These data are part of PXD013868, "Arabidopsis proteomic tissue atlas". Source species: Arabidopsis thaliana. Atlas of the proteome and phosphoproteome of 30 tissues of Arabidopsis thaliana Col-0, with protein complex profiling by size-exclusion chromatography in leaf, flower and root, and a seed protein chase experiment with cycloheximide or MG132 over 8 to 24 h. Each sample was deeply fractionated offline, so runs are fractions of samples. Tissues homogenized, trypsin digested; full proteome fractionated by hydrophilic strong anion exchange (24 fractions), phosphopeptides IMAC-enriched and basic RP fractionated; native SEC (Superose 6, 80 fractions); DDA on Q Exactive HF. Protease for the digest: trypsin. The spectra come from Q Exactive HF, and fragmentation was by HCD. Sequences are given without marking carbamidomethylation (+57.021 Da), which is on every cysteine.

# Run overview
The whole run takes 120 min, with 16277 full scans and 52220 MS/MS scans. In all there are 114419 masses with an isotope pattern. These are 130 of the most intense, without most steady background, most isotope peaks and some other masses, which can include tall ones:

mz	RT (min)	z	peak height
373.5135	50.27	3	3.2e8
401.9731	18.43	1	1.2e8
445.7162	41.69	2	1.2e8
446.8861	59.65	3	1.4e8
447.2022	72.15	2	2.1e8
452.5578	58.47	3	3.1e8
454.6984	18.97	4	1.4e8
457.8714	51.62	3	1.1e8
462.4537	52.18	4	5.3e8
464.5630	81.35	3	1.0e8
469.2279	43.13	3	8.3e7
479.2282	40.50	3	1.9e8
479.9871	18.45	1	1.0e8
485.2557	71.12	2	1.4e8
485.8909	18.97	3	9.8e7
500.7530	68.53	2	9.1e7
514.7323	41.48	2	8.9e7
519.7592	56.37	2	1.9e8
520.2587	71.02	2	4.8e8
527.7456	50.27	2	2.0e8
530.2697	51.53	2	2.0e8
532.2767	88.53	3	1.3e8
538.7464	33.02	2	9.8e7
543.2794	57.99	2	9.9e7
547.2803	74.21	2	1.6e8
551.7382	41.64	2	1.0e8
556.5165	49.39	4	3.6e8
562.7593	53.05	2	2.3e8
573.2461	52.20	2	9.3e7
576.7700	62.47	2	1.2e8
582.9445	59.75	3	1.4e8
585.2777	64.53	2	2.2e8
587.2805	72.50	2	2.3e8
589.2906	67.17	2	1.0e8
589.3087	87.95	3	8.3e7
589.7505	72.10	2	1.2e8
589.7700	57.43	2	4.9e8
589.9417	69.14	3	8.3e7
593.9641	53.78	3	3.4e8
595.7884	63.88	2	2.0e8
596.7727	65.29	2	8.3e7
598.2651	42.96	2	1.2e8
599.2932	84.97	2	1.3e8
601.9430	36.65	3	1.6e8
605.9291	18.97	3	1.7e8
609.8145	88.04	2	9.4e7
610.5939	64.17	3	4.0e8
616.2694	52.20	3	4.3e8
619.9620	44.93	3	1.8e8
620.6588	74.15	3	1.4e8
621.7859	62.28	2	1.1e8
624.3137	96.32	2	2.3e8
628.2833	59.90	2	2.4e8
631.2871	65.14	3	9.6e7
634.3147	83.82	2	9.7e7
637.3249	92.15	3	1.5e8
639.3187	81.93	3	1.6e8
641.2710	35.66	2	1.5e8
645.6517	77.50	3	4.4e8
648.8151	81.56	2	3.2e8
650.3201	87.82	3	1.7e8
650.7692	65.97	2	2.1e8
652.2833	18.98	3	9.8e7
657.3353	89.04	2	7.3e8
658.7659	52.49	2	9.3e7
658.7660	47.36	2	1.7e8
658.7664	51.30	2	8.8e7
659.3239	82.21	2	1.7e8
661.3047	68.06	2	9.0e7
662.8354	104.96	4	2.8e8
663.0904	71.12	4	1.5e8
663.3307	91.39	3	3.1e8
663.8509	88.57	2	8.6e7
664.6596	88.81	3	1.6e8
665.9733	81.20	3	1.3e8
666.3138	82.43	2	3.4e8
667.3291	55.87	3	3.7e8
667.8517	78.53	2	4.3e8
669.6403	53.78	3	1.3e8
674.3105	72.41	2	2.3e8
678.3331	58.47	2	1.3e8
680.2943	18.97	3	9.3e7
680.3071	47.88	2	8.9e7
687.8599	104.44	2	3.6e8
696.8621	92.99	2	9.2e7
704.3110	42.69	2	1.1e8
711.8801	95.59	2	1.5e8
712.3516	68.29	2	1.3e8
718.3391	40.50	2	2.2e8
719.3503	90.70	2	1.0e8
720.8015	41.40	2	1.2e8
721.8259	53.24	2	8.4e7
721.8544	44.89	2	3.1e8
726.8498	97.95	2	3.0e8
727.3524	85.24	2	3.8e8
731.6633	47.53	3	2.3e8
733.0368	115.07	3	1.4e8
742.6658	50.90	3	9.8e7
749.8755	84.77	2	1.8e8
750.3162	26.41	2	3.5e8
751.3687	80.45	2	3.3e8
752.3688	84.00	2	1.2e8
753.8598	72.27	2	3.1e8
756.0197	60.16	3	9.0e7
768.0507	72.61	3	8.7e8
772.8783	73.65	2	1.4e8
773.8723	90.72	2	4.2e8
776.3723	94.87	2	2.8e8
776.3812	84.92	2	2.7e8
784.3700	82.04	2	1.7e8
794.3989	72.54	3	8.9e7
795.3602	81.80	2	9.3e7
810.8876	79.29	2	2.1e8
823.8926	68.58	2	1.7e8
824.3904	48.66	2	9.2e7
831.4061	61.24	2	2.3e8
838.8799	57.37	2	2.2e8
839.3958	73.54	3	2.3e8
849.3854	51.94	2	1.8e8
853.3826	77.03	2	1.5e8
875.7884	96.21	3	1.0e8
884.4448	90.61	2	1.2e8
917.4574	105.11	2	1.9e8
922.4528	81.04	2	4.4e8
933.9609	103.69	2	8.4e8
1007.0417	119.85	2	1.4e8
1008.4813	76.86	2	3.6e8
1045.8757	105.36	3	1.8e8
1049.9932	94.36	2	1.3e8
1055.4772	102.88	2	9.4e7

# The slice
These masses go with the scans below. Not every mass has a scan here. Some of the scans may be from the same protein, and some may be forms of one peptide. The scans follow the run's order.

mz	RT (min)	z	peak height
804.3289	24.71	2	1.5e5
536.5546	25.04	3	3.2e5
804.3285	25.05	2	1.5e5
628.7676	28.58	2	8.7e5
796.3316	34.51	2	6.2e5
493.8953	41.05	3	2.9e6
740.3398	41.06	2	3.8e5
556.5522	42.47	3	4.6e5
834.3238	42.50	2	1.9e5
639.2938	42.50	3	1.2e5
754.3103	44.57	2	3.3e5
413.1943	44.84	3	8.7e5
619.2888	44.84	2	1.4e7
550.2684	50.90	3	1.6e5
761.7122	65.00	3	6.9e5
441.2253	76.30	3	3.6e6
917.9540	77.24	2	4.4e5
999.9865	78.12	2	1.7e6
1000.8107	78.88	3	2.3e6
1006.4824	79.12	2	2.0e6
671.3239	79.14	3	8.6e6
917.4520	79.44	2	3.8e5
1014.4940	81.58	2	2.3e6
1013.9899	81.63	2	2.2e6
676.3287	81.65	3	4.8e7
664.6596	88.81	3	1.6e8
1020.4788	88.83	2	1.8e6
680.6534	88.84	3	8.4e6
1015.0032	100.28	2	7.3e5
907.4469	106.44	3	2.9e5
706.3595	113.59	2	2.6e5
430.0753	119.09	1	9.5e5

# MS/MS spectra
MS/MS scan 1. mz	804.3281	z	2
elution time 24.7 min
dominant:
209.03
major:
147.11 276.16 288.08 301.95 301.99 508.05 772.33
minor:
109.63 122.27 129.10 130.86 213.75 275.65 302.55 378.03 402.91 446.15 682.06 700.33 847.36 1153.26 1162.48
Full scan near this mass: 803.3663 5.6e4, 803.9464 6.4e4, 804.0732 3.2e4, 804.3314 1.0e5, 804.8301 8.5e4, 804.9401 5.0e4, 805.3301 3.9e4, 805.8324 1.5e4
Identified fragments:
147.11  y1
276.16  y2
700.33  y6
847.36  y7
1162.48  y10
288.08  b3
446.15  b5
129.10  y1-H2O
772.33  prec-CH4SO²⁺
Best match: GDDASSEVM(+15.99)HGTEEK
Confidence in the match: fairly high, 90%
Other candidates: -

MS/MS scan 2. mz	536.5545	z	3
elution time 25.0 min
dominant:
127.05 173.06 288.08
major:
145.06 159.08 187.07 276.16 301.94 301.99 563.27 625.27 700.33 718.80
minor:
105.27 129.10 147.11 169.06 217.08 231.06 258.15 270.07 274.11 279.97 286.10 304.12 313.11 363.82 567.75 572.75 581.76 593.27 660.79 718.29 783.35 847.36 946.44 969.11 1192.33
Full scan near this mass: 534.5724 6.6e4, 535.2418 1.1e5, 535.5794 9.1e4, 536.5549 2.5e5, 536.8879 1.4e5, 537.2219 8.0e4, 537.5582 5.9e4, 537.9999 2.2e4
Same neutral mass as scan 1, at another charge and at about the same time. Recurring here: that scan's b3, y1, y2, y6 and y7.
Identified fragments:
147.11  y1
276.16  y2
563.27  y5
700.33  y6
847.36  y7
946.44  y8
581.76  y10²⁺
625.27  y11²⁺
660.79  y12²⁺
173.06  b2
288.08  b3
129.10  y1-H2O
258.15  y2-H2O
572.75  y10-H2O²⁺
593.27  y11-CH4SO²⁺
270.07  b3-H2O
145.06  a2
159.08  int. AS
187.07  int. DA
217.08  int. SE
231.06  int. DD
274.11  int. DAS
286.10  int. SSE-H2O
304.12  int. SSE
Best match: GDDASSEVM(+15.99)HGTEEK
Confidence in the match: high, 99%
Other candidates: -

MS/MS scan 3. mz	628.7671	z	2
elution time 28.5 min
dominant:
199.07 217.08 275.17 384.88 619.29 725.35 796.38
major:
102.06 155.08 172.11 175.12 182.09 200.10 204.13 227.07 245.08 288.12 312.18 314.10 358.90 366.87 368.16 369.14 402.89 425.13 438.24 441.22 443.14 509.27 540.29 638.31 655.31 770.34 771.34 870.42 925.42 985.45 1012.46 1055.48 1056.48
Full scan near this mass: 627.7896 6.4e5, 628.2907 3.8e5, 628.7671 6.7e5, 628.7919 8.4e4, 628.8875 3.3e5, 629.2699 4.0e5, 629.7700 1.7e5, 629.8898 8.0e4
Identified fragments:
204.13  y2
275.17  y3
438.24  y4
509.27  y5
638.31  y6
725.35  y7
796.38  y8
925.42  y9
1012.46  y10
245.08  b2
227.07  b2-H2O
314.10  b3-H2O
443.14  b4-H2O
102.06  a1
217.08  a2
288.12  int. SEA
Best match: EDSEASEAYAGK
Confidence in the match: high, 99%
Other candidates: -
Probable co-eluting peptide: QAADVDDVEHR, 2+, precursor 627.79. Ions: y1 175.12, b2 200.10, y2 312.18, y3 441.22, y4 540.29, y5 655.31, y6 770.34, y9 1055.48

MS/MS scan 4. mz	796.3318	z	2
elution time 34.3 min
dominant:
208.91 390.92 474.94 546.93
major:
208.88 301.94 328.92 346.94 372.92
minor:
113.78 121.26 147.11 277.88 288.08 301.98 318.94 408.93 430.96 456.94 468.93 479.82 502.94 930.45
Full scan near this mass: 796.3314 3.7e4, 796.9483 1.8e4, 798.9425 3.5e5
Compared with scan 2, this peptide measures about 15.99 Da lighter. Recurring here: scan 2's b3 and y1. Shifted by that mass: scan 2's y8 to 930.45.
Identified fragments:
147.11  y1
930.45  y8
288.08  b3
Best match: GDDASSEVMHGTEEK
Confidence in the match: low, 60%
Other candidates: anything else, low, 40%

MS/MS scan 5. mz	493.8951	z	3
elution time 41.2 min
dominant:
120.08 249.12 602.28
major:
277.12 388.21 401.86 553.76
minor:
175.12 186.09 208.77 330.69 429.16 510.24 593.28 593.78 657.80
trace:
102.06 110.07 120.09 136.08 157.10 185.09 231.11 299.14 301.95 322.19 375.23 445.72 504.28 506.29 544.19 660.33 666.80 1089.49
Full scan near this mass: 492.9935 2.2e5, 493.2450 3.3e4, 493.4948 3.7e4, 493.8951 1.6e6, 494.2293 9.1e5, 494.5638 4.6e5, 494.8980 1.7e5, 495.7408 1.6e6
Identified fragments:
175.12  y1
375.23  y3
504.28  y4
330.69  y5²⁺
388.21  y6²⁺
445.72  y7²⁺
510.24  y8²⁺
553.76  y9²⁺
602.28  y10²⁺
401.86  y10³⁺
666.80  y11²⁺
277.12  b2
1089.49  y9-NH3
593.28  y10-H2O²⁺
593.78  y10-NH3²⁺
657.80  y11-H2O²⁺
249.12  a2
157.10  int. PS-CO
185.09  int. PS
429.16  int. PSED
544.19  int. PSEDD
102.06  imm. E
120.08  imm. F
Best match: FEPSEDDRELSR
Confidence in the match: high, 99%
Other candidates: -

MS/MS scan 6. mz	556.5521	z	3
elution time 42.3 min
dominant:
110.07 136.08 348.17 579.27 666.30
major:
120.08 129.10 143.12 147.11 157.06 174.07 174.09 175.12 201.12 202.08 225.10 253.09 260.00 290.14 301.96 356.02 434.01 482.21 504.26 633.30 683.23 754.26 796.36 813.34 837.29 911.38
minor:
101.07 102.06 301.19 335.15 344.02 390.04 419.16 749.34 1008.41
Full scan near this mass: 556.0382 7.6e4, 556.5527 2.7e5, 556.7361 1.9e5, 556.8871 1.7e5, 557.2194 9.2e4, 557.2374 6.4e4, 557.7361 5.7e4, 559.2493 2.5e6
Identified fragments:
175.12  y1
335.15  y2
482.21  y3
579.27  y4
290.14  y4²⁺
666.30  y5
813.34  y6
253.09  b2
683.23  b6
754.26  b7
749.34  y6-CH4SO
837.29  b8-H2O
419.16  b8-H2O²⁺
225.10  a2
102.06  imm. E
110.07  imm. H
120.08  imm. F
Best match: HDEEGDATM(+15.99)SPFCR
Confidence in the match: high, 99%
Other candidates: -

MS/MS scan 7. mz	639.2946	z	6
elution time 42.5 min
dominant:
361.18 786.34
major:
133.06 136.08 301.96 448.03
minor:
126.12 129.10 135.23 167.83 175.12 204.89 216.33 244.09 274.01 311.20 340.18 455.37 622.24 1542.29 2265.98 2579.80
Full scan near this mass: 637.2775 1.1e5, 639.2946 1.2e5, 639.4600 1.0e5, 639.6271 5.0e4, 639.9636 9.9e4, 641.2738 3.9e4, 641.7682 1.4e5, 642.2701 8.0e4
Identified fragments: none made
Best match: not identified

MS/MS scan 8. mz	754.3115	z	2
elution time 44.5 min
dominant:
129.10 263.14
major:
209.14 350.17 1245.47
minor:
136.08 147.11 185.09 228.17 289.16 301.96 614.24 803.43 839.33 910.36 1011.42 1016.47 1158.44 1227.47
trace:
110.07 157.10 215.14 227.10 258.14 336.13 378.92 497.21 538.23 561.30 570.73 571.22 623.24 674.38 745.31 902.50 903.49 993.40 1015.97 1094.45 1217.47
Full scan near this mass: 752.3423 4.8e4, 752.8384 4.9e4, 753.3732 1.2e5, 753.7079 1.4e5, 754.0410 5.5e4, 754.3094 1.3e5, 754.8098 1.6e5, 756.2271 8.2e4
Identified fragments:
263.14  y2
350.17  y3
497.21  y4
538.23  b4
839.33  b7
910.36  b8
1011.42  b9
1158.44  b10
1245.47  b11
623.24  b11²⁺
993.40  b9-H2O
1094.45  b10-CH4SO
570.73  b10-H2O²⁺
571.22  b10-NH3²⁺
1227.47  b11-H2O
614.24  b11-H2O²⁺
745.31  prec-H2O²⁺
157.10  int. SP-CO
185.09  int. SP
336.13  int. TM(+15.99)S
110.07  imm. H
Best match: RHDEEGDATM(+15.99)SPF
Confidence in the match: high, 99%
Other candidates: -

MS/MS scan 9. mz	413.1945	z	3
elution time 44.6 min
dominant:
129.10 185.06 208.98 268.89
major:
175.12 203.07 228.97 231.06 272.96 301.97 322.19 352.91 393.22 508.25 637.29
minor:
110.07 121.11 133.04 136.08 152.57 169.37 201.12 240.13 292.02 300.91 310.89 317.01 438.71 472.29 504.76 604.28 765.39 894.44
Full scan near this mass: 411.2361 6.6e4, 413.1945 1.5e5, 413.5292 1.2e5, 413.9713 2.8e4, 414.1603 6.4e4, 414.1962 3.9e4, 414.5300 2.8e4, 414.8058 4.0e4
Identified fragments:
175.12  y1
322.19  y2
393.22  y3
508.25  y4
637.29  y5
765.39  y6
894.44  y7
231.06  b2
438.71  y7-H2O²⁺
203.07  a2
Best match: DDIEKEDAFR
Confidence in the match: high, 99%
Other candidates: -

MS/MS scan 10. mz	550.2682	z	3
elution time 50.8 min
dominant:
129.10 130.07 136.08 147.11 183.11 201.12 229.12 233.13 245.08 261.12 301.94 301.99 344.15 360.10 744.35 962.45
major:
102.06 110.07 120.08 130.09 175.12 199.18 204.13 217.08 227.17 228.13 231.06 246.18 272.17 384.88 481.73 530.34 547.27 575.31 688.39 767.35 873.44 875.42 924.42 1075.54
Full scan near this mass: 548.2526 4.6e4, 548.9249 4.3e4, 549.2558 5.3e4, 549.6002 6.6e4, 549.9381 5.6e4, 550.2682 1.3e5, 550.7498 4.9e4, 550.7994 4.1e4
Identified fragments:
147.11  y1
530.34  y4
875.42  y7
962.45  y8
481.73  y8²⁺
1075.54  y9
767.35  y13²⁺
229.12  b2
344.15  b3
129.10  y1-H2O
130.09  y1-NH3
201.12  a2
360.10  int. DDE
102.06  imm. E
Best match: LDDEVLSDDDQVRK as its M+2 isotope
Confidence in the match: high, 99%
Other candidates: -

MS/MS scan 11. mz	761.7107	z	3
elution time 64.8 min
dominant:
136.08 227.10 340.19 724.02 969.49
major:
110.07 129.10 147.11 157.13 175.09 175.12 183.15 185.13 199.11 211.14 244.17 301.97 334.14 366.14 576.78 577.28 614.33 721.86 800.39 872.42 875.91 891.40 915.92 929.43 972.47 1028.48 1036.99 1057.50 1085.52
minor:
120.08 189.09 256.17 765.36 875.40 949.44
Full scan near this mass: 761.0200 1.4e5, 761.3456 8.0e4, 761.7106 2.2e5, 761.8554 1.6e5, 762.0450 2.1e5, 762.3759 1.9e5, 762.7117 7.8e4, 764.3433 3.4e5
Identified fragments:
175.12  y1
614.33  y4
800.39  y6
929.43  y7
1057.50  y8
721.86  y11²⁺
872.42  y14²⁺
915.92  y15²⁺
972.47  y16²⁺
1036.99  y17²⁺
1085.52  y18²⁺
724.02  y18³⁺
211.14  b2
340.19  b3
969.49  b9
1028.48  y17-NH3²⁺
183.15  a2
199.11  int. PE-CO
227.10  int. PE
136.08  imm. Y
Best match: LPELSDADKEKQEADYIYR
Confidence in the match: high, 99%
Other candidates: -

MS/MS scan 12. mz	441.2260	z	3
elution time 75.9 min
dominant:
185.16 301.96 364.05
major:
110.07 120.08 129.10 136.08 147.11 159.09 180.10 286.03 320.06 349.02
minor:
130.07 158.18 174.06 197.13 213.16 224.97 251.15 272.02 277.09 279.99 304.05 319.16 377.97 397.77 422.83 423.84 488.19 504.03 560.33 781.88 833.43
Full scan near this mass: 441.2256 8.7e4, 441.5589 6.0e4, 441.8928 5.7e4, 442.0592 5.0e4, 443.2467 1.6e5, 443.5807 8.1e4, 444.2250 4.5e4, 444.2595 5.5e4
Identified fragments: none made
Best match: unknown

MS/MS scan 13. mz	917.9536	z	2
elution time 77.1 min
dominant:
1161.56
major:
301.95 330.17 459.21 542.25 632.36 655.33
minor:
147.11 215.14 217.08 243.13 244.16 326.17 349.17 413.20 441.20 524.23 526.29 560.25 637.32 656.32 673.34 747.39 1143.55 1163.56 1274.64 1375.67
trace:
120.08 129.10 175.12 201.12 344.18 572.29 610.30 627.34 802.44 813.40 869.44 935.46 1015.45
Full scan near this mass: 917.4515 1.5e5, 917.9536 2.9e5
Identified fragments:
147.11  y1
349.17  y3
632.36  y6
747.39  y7
935.46  y9
1161.56  y11
1274.64  y12
1375.67  y13
217.08  b2
330.17  b3
459.21  b4
560.25  b5
673.34  b6
129.10  y1-H2O
1143.55  y11-H2O
572.29  y11-H2O²⁺
441.20  b4-H2O
542.25  b5-H2O
655.33  b6-H2O
201.12  int. IS
215.14  int. TL
243.13  int. LE
326.17  int. LET-H2O
344.18  int. LET
Best match: TDLETLPETSN(+0.98)GLISDK as its M+1 isotope
Confidence in the match: fairly high, 90%
Other candidates: -

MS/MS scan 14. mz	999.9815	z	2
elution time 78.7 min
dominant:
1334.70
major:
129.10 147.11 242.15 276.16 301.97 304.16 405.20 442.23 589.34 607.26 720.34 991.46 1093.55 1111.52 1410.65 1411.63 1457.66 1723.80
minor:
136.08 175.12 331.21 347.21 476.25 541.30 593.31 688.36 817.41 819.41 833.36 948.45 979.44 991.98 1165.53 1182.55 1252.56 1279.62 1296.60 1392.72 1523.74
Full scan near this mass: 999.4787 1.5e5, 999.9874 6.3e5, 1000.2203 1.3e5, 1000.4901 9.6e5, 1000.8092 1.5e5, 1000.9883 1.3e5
Identified fragments:
147.11  y1
276.16  y2
405.20  y3
607.26  y5
720.34  y6
819.41  y7
948.45  y8
1111.52  y9
1182.55  y10
1296.60  y11
1410.65  y12
1523.74  y13
347.21  b3
476.25  b4
589.34  b5
817.41  b7
1279.62  b11
1392.72  b12
1723.80  b15
129.10  y1-H2O
1165.53  y10-NH3
991.46  prec-NH3²⁺
136.08  imm. Y
Best match: KFAEINNAYEVLSDEEK
Confidence in the match: fairly high, 90%
Other candidates: -

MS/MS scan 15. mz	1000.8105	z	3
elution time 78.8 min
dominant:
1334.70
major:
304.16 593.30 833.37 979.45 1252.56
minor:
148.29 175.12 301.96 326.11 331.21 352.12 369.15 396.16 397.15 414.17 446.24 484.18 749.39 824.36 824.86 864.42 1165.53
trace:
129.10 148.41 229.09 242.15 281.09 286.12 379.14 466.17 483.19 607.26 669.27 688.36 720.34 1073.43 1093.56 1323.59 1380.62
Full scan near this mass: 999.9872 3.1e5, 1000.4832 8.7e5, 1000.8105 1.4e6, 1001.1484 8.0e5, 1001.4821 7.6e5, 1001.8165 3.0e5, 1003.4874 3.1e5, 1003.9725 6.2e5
Identified fragments:
607.26  y5
720.34  y6
414.17  b4
129.10  y1-H2O
1165.53  y10-NH3
396.16  b4-H2O
397.15  b4-NH3
Best match: NQGNEEATRKFAEINNAYEVLSDEEK as its M+2 isotope
Confidence in the match: low, 55%
Other candidates: anything else, low, 45%

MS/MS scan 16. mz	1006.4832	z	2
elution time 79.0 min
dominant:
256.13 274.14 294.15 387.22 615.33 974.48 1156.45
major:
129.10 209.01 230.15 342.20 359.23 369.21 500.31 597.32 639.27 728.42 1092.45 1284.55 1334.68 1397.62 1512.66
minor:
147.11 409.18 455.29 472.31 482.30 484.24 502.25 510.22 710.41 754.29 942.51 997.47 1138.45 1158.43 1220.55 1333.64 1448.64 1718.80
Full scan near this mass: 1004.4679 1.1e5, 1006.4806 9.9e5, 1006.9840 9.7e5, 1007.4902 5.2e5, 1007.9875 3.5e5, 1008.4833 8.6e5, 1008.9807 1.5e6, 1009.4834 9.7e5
Identified fragments:
147.11  y1
294.15  y2
409.18  y3
510.22  y4
639.27  y5
754.29  y6
1156.45  y9
1284.55  y10
1397.62  y11
1512.66  y12
274.14  b3
387.22  b4
500.31  b5
615.33  b6
728.42  b7
1718.80  b15
129.10  y1-H2O
230.15  y2-CH4SO
1092.45  y9-CH4SO
1448.64  y12-CH4SO
256.13  b3-H2O
369.21  b4-H2O
482.30  b5-H2O
597.32  b6-H2O
710.41  b7-H2O
359.23  a4
472.31  a5
974.48  prec-CH4SO²⁺
997.47  prec-H2O²⁺
342.20  int. LID
455.29  int. LIDI
Best match: SSVLIDIKPW(+3.99)DDETDM(+15.99)K
Confidence in the match: fairly high, 85%
Other candidates: anything else, very low, 15%

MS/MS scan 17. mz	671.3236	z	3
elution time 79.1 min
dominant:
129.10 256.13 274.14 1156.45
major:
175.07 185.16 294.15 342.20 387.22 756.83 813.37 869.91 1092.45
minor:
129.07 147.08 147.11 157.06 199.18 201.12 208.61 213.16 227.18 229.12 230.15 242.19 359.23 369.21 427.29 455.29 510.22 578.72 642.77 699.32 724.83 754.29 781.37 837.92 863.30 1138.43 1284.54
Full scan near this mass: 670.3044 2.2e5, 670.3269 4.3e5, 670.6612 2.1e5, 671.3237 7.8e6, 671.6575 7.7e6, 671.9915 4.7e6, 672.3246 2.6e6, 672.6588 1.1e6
Same neutral mass as scan 16, in a different charge state and at about the same time. Shared peaks include that scan's b3, b4, y1, y2, y4, y6, y9 and y10.
Identified fragments:
147.11  y1
294.15  y2
510.22  y4
754.29  y6
1156.45  y9
578.72  y9²⁺
1284.54  y10
642.77  y10²⁺
699.32  y11²⁺
756.83  y12²⁺
813.37  y13²⁺
869.91  y14²⁺
175.07  b2
274.14  b3
387.22  b4
129.10  y1-H2O
230.15  y2-CH4SO
1092.45  y9-CH4SO
1138.43  y9-H2O
724.83  y12-CH4SO²⁺
781.37  y13-CH4SO²⁺
837.92  y14-CH4SO²⁺
157.06  b2-H2O
256.13  b3-H2O
369.21  b4-H2O
147.08  a2
359.23  a4
185.16  int. VL-CO
199.18  int. LI-CO
201.12  int. ID-CO
213.16  int. VL
227.18  int. LI
229.12  int. ID
242.19  int. IK
342.20  int. LID
455.29  int. LIDI
Best match: SSVLIDIKPW(+3.99)DDETDM(+15.99)K
Confidence in the match: fairly high, 85%
Other candidates: anything else, very low, 15%

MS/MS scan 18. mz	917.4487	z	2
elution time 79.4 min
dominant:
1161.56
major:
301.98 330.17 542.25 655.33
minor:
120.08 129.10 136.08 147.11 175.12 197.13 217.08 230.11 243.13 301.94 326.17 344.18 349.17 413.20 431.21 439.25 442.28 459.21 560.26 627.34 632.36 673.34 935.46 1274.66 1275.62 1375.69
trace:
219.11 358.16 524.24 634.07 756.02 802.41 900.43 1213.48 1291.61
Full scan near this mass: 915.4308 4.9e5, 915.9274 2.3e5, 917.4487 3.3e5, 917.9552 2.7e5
Identified fragments:
147.11  y1
349.17  y3
632.36  y6
935.46  y9
1161.56  y11
1274.66  y12
1375.69  y13
217.08  b2
330.17  b3
459.21  b4
560.26  b5
673.34  b6
129.10  y1-H2O
524.24  y10-NH3²⁺
542.25  b5-H2O
655.33  b6-H2O
243.13  int. LE
326.17  int. LET-H2O
344.18  int. LET
358.16  int. DLE
Best match: TDLETLPETSN(+0.98)GLISDK
Confidence in the match: fairly high, 95%
Other candidates: -

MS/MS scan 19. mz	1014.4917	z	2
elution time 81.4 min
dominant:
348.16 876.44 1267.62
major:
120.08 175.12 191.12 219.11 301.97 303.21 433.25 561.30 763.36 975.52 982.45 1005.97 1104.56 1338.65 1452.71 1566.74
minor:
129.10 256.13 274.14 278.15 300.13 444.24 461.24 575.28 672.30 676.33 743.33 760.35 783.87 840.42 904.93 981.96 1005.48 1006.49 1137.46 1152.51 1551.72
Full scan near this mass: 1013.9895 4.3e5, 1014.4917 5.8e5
Identified fragments:
175.12  y1
303.21  y2
561.30  y4
676.33  y5
763.36  y6
876.44  y7
975.52  y8
1104.56  y9
1267.62  y10
1338.65  y11
1452.71  y12
1566.74  y13
783.87  y13²⁺
840.42  y14²⁺
904.93  y15²⁺
219.11  b2
348.16  b3
461.24  b4
575.28  b5
760.35  b7
672.30  b6-NH3
743.33  b7-NH3
191.12  a2
433.25  a4
1005.48  prec-NH3²⁺
300.13  int. NNA
120.08  imm. F
Best match: FAEINNAYEVLSDEEKR as its M+1 isotope
Confidence in the match: high, 99%
Other candidates: -

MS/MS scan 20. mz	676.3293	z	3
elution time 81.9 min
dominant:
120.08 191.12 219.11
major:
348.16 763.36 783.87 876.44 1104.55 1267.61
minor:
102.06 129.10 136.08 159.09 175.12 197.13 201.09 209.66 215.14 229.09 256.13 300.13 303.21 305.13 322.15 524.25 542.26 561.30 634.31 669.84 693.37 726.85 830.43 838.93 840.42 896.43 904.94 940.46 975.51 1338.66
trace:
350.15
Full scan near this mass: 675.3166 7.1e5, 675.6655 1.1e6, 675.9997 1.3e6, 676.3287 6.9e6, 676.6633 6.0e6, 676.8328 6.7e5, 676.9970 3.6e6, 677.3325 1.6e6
Identified fragments:
175.12  y1
303.21  y2
561.30  y4
763.36  y6
876.44  y7
975.51  y8
1104.55  y9
1267.61  y10
634.31  y10²⁺
1338.66  y11
669.84  y11²⁺
726.85  y12²⁺
783.87  y13²⁺
840.42  y14²⁺
904.94  y15²⁺
940.46  y16²⁺
219.11  b2
348.16  b3
896.43  y15-NH3²⁺
191.12  a2
201.09  int. AE
229.09  int. NN
300.13  int. NNA
102.06  imm. E
120.08  imm. F
136.08  imm. Y
Best match: FAEINNAYEVLSDEEKR
Confidence in the match: high, 99%
Other candidates: -

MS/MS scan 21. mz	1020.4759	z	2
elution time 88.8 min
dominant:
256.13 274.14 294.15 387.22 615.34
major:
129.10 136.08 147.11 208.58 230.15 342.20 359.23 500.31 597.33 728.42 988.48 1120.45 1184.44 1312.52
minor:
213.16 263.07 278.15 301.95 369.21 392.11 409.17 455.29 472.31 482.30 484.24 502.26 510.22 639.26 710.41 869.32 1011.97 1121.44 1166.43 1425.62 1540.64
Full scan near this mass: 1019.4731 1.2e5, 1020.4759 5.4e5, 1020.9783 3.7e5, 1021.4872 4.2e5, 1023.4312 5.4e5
Against scan 16, this peptide measures about 27.99 Da heavier. The peaks in common include that scan's b5, b6, b7, y1, y2, y3, y4 and y5. Shifted by that mass: scan 16's y9 to 1184.44, y10 to 1312.52, y11 to 1425.62, y12 to 1540.64.
Identified fragments:
147.11  y1
294.15  y2
409.17  y3
510.22  y4
639.26  y5
869.32  y7
1184.44  y9
1312.52  y10
1425.62  y11
1540.64  y12
274.14  b3
387.22  b4
500.31  b5
615.34  b6
728.42  b7
129.10  y1-H2O
230.15  y2-CH4SO
1166.43  y9-H2O
256.13  b3-H2O
369.21  b4-H2O
482.30  b5-H2O
597.33  b6-H2O
710.41  b7-H2O
359.23  a4
472.31  a5
988.48  prec-CH4SO²⁺
1011.97  prec-NH3²⁺
213.16  int. VL
263.07  int. DM(+15.99)
342.20  int. LID
455.29  int. LIDI
Best match: SSVLIDIKPW(+31.99)DDETDM(+15.99)K
Confidence in the match: fairly high, 85%
Other candidates: anything else, very low, 15%

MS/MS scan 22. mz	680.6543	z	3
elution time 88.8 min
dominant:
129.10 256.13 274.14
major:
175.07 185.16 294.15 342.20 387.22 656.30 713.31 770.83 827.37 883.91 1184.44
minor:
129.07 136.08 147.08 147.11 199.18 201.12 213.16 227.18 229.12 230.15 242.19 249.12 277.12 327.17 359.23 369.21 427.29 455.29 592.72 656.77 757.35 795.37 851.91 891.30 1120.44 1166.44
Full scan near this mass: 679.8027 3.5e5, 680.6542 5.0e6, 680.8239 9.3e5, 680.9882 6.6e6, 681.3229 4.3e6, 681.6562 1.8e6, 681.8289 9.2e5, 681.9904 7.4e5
The same neutral mass as scan 21, in a different charge state and at about the same time. The peaks in common include that scan's b3, b4, y1, y2 and y9.
Identified fragments:
147.11  y1
294.15  y2
1184.44  y9
592.72  y9²⁺
656.77  y10²⁺
713.31  y11²⁺
770.83  y12²⁺
827.37  y13²⁺
883.91  y14²⁺
175.07  b2
274.14  b3
387.22  b4
129.10  y1-H2O
230.15  y2-CH4SO
277.12  y2-NH3
1120.44  y9-CH4SO
1166.44  y9-H2O
795.37  y13-CH4SO²⁺
851.91  y14-CH4SO²⁺
256.13  b3-H2O
369.21  b4-H2O
757.35  b13-NH3²⁺
147.08  a2
359.23  a4
185.16  int. VL-CO
199.18  int. LI-CO
201.12  int. ID-CO
213.16  int. VL
227.18  int. LI
229.12  int. ID
242.19  int. IK
342.20  int. LID
455.29  int. LIDI
Best match: SSVLIDIKPW(+31.99)DDETDM(+15.99)K
Confidence in the match: medium, 80%
Other candidates: anything else, very low, 20%

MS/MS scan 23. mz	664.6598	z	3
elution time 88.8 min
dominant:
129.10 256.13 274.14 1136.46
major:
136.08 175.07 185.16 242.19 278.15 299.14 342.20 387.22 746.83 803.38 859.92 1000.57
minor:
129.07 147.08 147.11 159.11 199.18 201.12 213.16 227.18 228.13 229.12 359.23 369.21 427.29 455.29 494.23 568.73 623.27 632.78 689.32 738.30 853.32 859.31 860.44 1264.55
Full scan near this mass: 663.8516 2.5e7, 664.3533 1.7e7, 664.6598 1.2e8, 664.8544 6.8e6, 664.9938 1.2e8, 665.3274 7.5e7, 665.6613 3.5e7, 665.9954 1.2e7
Against scan 17, the neutral mass is about 19.99 Da lighter. Shared peaks include scan 17's b2, b3, b4 and y1. Shifted by that mass, divided by the ion's charge: scan 17's y9 to 1136.46, y9²⁺ to 568.73, y10 to 1264.55, y10²⁺ to 632.78, y11²⁺ to 689.32.
Identified fragments:
147.11  y1
278.15  y2
494.23  y4
623.27  y5
738.30  y6
853.32  y7
1136.46  y9
568.73  y9²⁺
1264.55  y10
632.78  y10²⁺
689.32  y11²⁺
746.83  y12²⁺
803.38  y13²⁺
859.92  y14²⁺
175.07  b2
274.14  b3
387.22  b4
129.10  y1-H2O
256.13  b3-H2O
369.21  b4-H2O
147.08  a2
359.23  a4
185.16  int. VL-CO
199.18  int. LI-CO
201.12  int. ID-CO
213.16  int. VL
227.18  int. LI
229.12  int. ID
242.19  int. IK
342.20  int. LID
455.29  int. LIDI
Best match: SSVLIDIKPWDDETDMK
Confidence in the match: medium, 70%
Other candidates: SSVLLEVKPWDDETDMK, very low, 25%
More than one sequence is compatible with the scan.

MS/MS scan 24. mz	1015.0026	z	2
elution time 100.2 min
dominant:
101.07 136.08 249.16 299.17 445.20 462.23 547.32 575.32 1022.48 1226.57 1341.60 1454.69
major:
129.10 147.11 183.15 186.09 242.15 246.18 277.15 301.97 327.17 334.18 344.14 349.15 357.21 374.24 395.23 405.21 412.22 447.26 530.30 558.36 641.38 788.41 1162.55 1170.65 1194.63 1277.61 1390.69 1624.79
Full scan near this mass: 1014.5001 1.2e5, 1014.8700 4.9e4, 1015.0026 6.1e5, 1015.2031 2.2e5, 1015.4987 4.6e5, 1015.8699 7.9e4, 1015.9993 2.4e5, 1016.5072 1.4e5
Identified fragments:
147.11  y1
246.18  y2
374.24  y3
558.36  y5
788.41  y7
1022.48  y9
1226.57  y11
1341.60  y12
1454.69  y13
1624.79  y15
277.15  b2
405.21  b3
462.23  b4
575.32  b5
129.10  y1-H2O
357.21  y3-NH3
1277.61  y12-CH4SO
1390.69  y13-CH4SO
249.16  a2
547.32  a5
186.09  int. QG
242.15  int. LQ
299.17  int. LQG
101.07  imm. Q
136.08  imm. Y
Best match: YLQGIIDGFSM(+15.99)DDALQVK
Confidence in the match: high, 99%
Other candidates: -

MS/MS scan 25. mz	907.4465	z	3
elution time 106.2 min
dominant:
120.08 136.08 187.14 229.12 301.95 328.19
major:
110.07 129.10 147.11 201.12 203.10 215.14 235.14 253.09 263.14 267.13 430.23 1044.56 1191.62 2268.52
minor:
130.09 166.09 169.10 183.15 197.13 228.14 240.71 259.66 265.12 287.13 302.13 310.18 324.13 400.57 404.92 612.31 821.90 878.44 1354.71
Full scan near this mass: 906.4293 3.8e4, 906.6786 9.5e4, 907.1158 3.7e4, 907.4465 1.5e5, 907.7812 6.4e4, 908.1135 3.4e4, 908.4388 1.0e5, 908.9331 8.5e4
Identified fragments: none made
Best match: unknown

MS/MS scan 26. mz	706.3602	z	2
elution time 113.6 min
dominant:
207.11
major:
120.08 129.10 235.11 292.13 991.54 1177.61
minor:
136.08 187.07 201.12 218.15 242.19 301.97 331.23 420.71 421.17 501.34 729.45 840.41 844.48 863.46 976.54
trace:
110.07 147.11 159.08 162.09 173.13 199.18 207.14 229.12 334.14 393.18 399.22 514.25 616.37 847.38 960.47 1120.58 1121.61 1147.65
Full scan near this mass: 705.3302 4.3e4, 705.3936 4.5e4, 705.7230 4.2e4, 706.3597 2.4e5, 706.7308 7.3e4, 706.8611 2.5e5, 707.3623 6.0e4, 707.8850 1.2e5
Identified fragments: none made
Best match: unidentified

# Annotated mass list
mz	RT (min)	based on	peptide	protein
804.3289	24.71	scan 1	GDDASSEVM(+15.99)HGTEEK	Transmembrane protein (A0A5S9XZJ7)
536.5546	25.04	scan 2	GDDASSEVM(+15.99)HGTEEK	Transmembrane protein (A0A5S9XZJ7)
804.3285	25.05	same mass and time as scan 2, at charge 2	GDDASSEVM(+15.99)HGTEEK	Transmembrane protein (A0A5S9XZJ7)
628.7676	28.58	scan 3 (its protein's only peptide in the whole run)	EDSEASEAYAGK	BHP (rests on one peptide)
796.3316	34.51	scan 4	GDDASSEVMHGTEEK (uncertain)	Transmembrane protein (A0A5S9XZJ7), if the peptide is right
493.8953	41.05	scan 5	FEPSEDDRELSR	T6H20.220
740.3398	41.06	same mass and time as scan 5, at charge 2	FEPSEDDRELSR	T6H20.220
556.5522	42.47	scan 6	HDEEGDATM(+15.99)SPFCR	T6H20.220
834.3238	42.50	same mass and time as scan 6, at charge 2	HDEEGDATM(+15.99)SPFCR	T6H20.220
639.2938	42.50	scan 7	unknown	-
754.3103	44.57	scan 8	RHDEEGDATM(+15.99)SPF	T6H20.220
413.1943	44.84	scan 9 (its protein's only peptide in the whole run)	DDIEKEDAFR	TRN1 (rests on one peptide)
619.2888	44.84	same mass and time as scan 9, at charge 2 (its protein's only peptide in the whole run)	DDIEKEDAFR	TRN1 (rests on one peptide)
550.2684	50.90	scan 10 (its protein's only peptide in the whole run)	LDDEVLSDDDQVRK as its M+2 isotope	BHP (rests on one peptide)
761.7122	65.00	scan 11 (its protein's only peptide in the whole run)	LPELSDADKEKQEADYIYR	hypothetical protein (A0A7G2EXT7) (rests on one peptide)
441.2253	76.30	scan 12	unknown	-
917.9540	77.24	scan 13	TDLETLPETSN(+0.98)GLISDK as its M+1 isotope	Transmembrane protein (A0A5S9XZJ7)
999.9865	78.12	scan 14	KFAEINNAYEVLSDEEK	ERDJ3B
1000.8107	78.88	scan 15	NQGNEEATRKFAEINNAYEVLSDEEK as its M+2 isotope (uncertain)	ERDJ3B, if the peptide is right
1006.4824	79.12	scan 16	SSVLIDIKPW(+3.99)DDETDM(+15.99)K	At1g30230
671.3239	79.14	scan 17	SSVLIDIKPW(+3.99)DDETDM(+15.99)K	At1g30230
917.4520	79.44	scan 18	TDLETLPETSN(+0.98)GLISDK	Transmembrane protein (A0A5S9XZJ7)
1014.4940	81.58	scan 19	FAEINNAYEVLSDEEKR as its M+1 isotope	ERDJ3B
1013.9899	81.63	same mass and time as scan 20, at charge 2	FAEINNAYEVLSDEEKR	ERDJ3B
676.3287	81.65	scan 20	FAEINNAYEVLSDEEKR	ERDJ3B
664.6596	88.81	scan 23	SSVLIDIKPWDDETDMK (uncertain)	At1g30230, if the peptide is right
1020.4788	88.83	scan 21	SSVLIDIKPW(+31.99)DDETDM(+15.99)K	At1g30230
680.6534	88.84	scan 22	SSVLIDIKPW(+31.99)DDETDM(+15.99)K (uncertain)	At1g30230, if the peptide is right
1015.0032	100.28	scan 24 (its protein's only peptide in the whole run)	YLQGIIDGFSM(+15.99)DDALQVK	Adenylosuccinate lyase (A0A654EFP2) (rests on one peptide)
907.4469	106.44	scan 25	unknown	-
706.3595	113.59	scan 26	unknown	-
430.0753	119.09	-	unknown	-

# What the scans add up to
- Scans 1, 2, 13 and 18: 2 peptides of Transmembrane protein (C24_LOCUS20536, A0A5S9XZJ7). These scans cover residues 167-181 and 512-528 of its 532 residues. Scan 4 may belong here too.
- Scans 3 and 10: 2 peptides of Serine/threonine-protein kinase 12 (BHP, Q93Z30). These scans cover residues 186-199 and 361-372 of its 459 residues.
- Scans 5, 6 and 8: 3 peptides of Serine/threonine kinase-like protein (T6H20.220, Q9STE9). These scans cover residues 82-96 and 320-331 of its 415 residues.
- Scans 14, 19 and 20: 2 peptides of DnaJ protein ERDJ3B (ERDJ3B, Q9LZK5). These scans cover residues 67-84 of its 346 residues. Scan 15 may belong here too.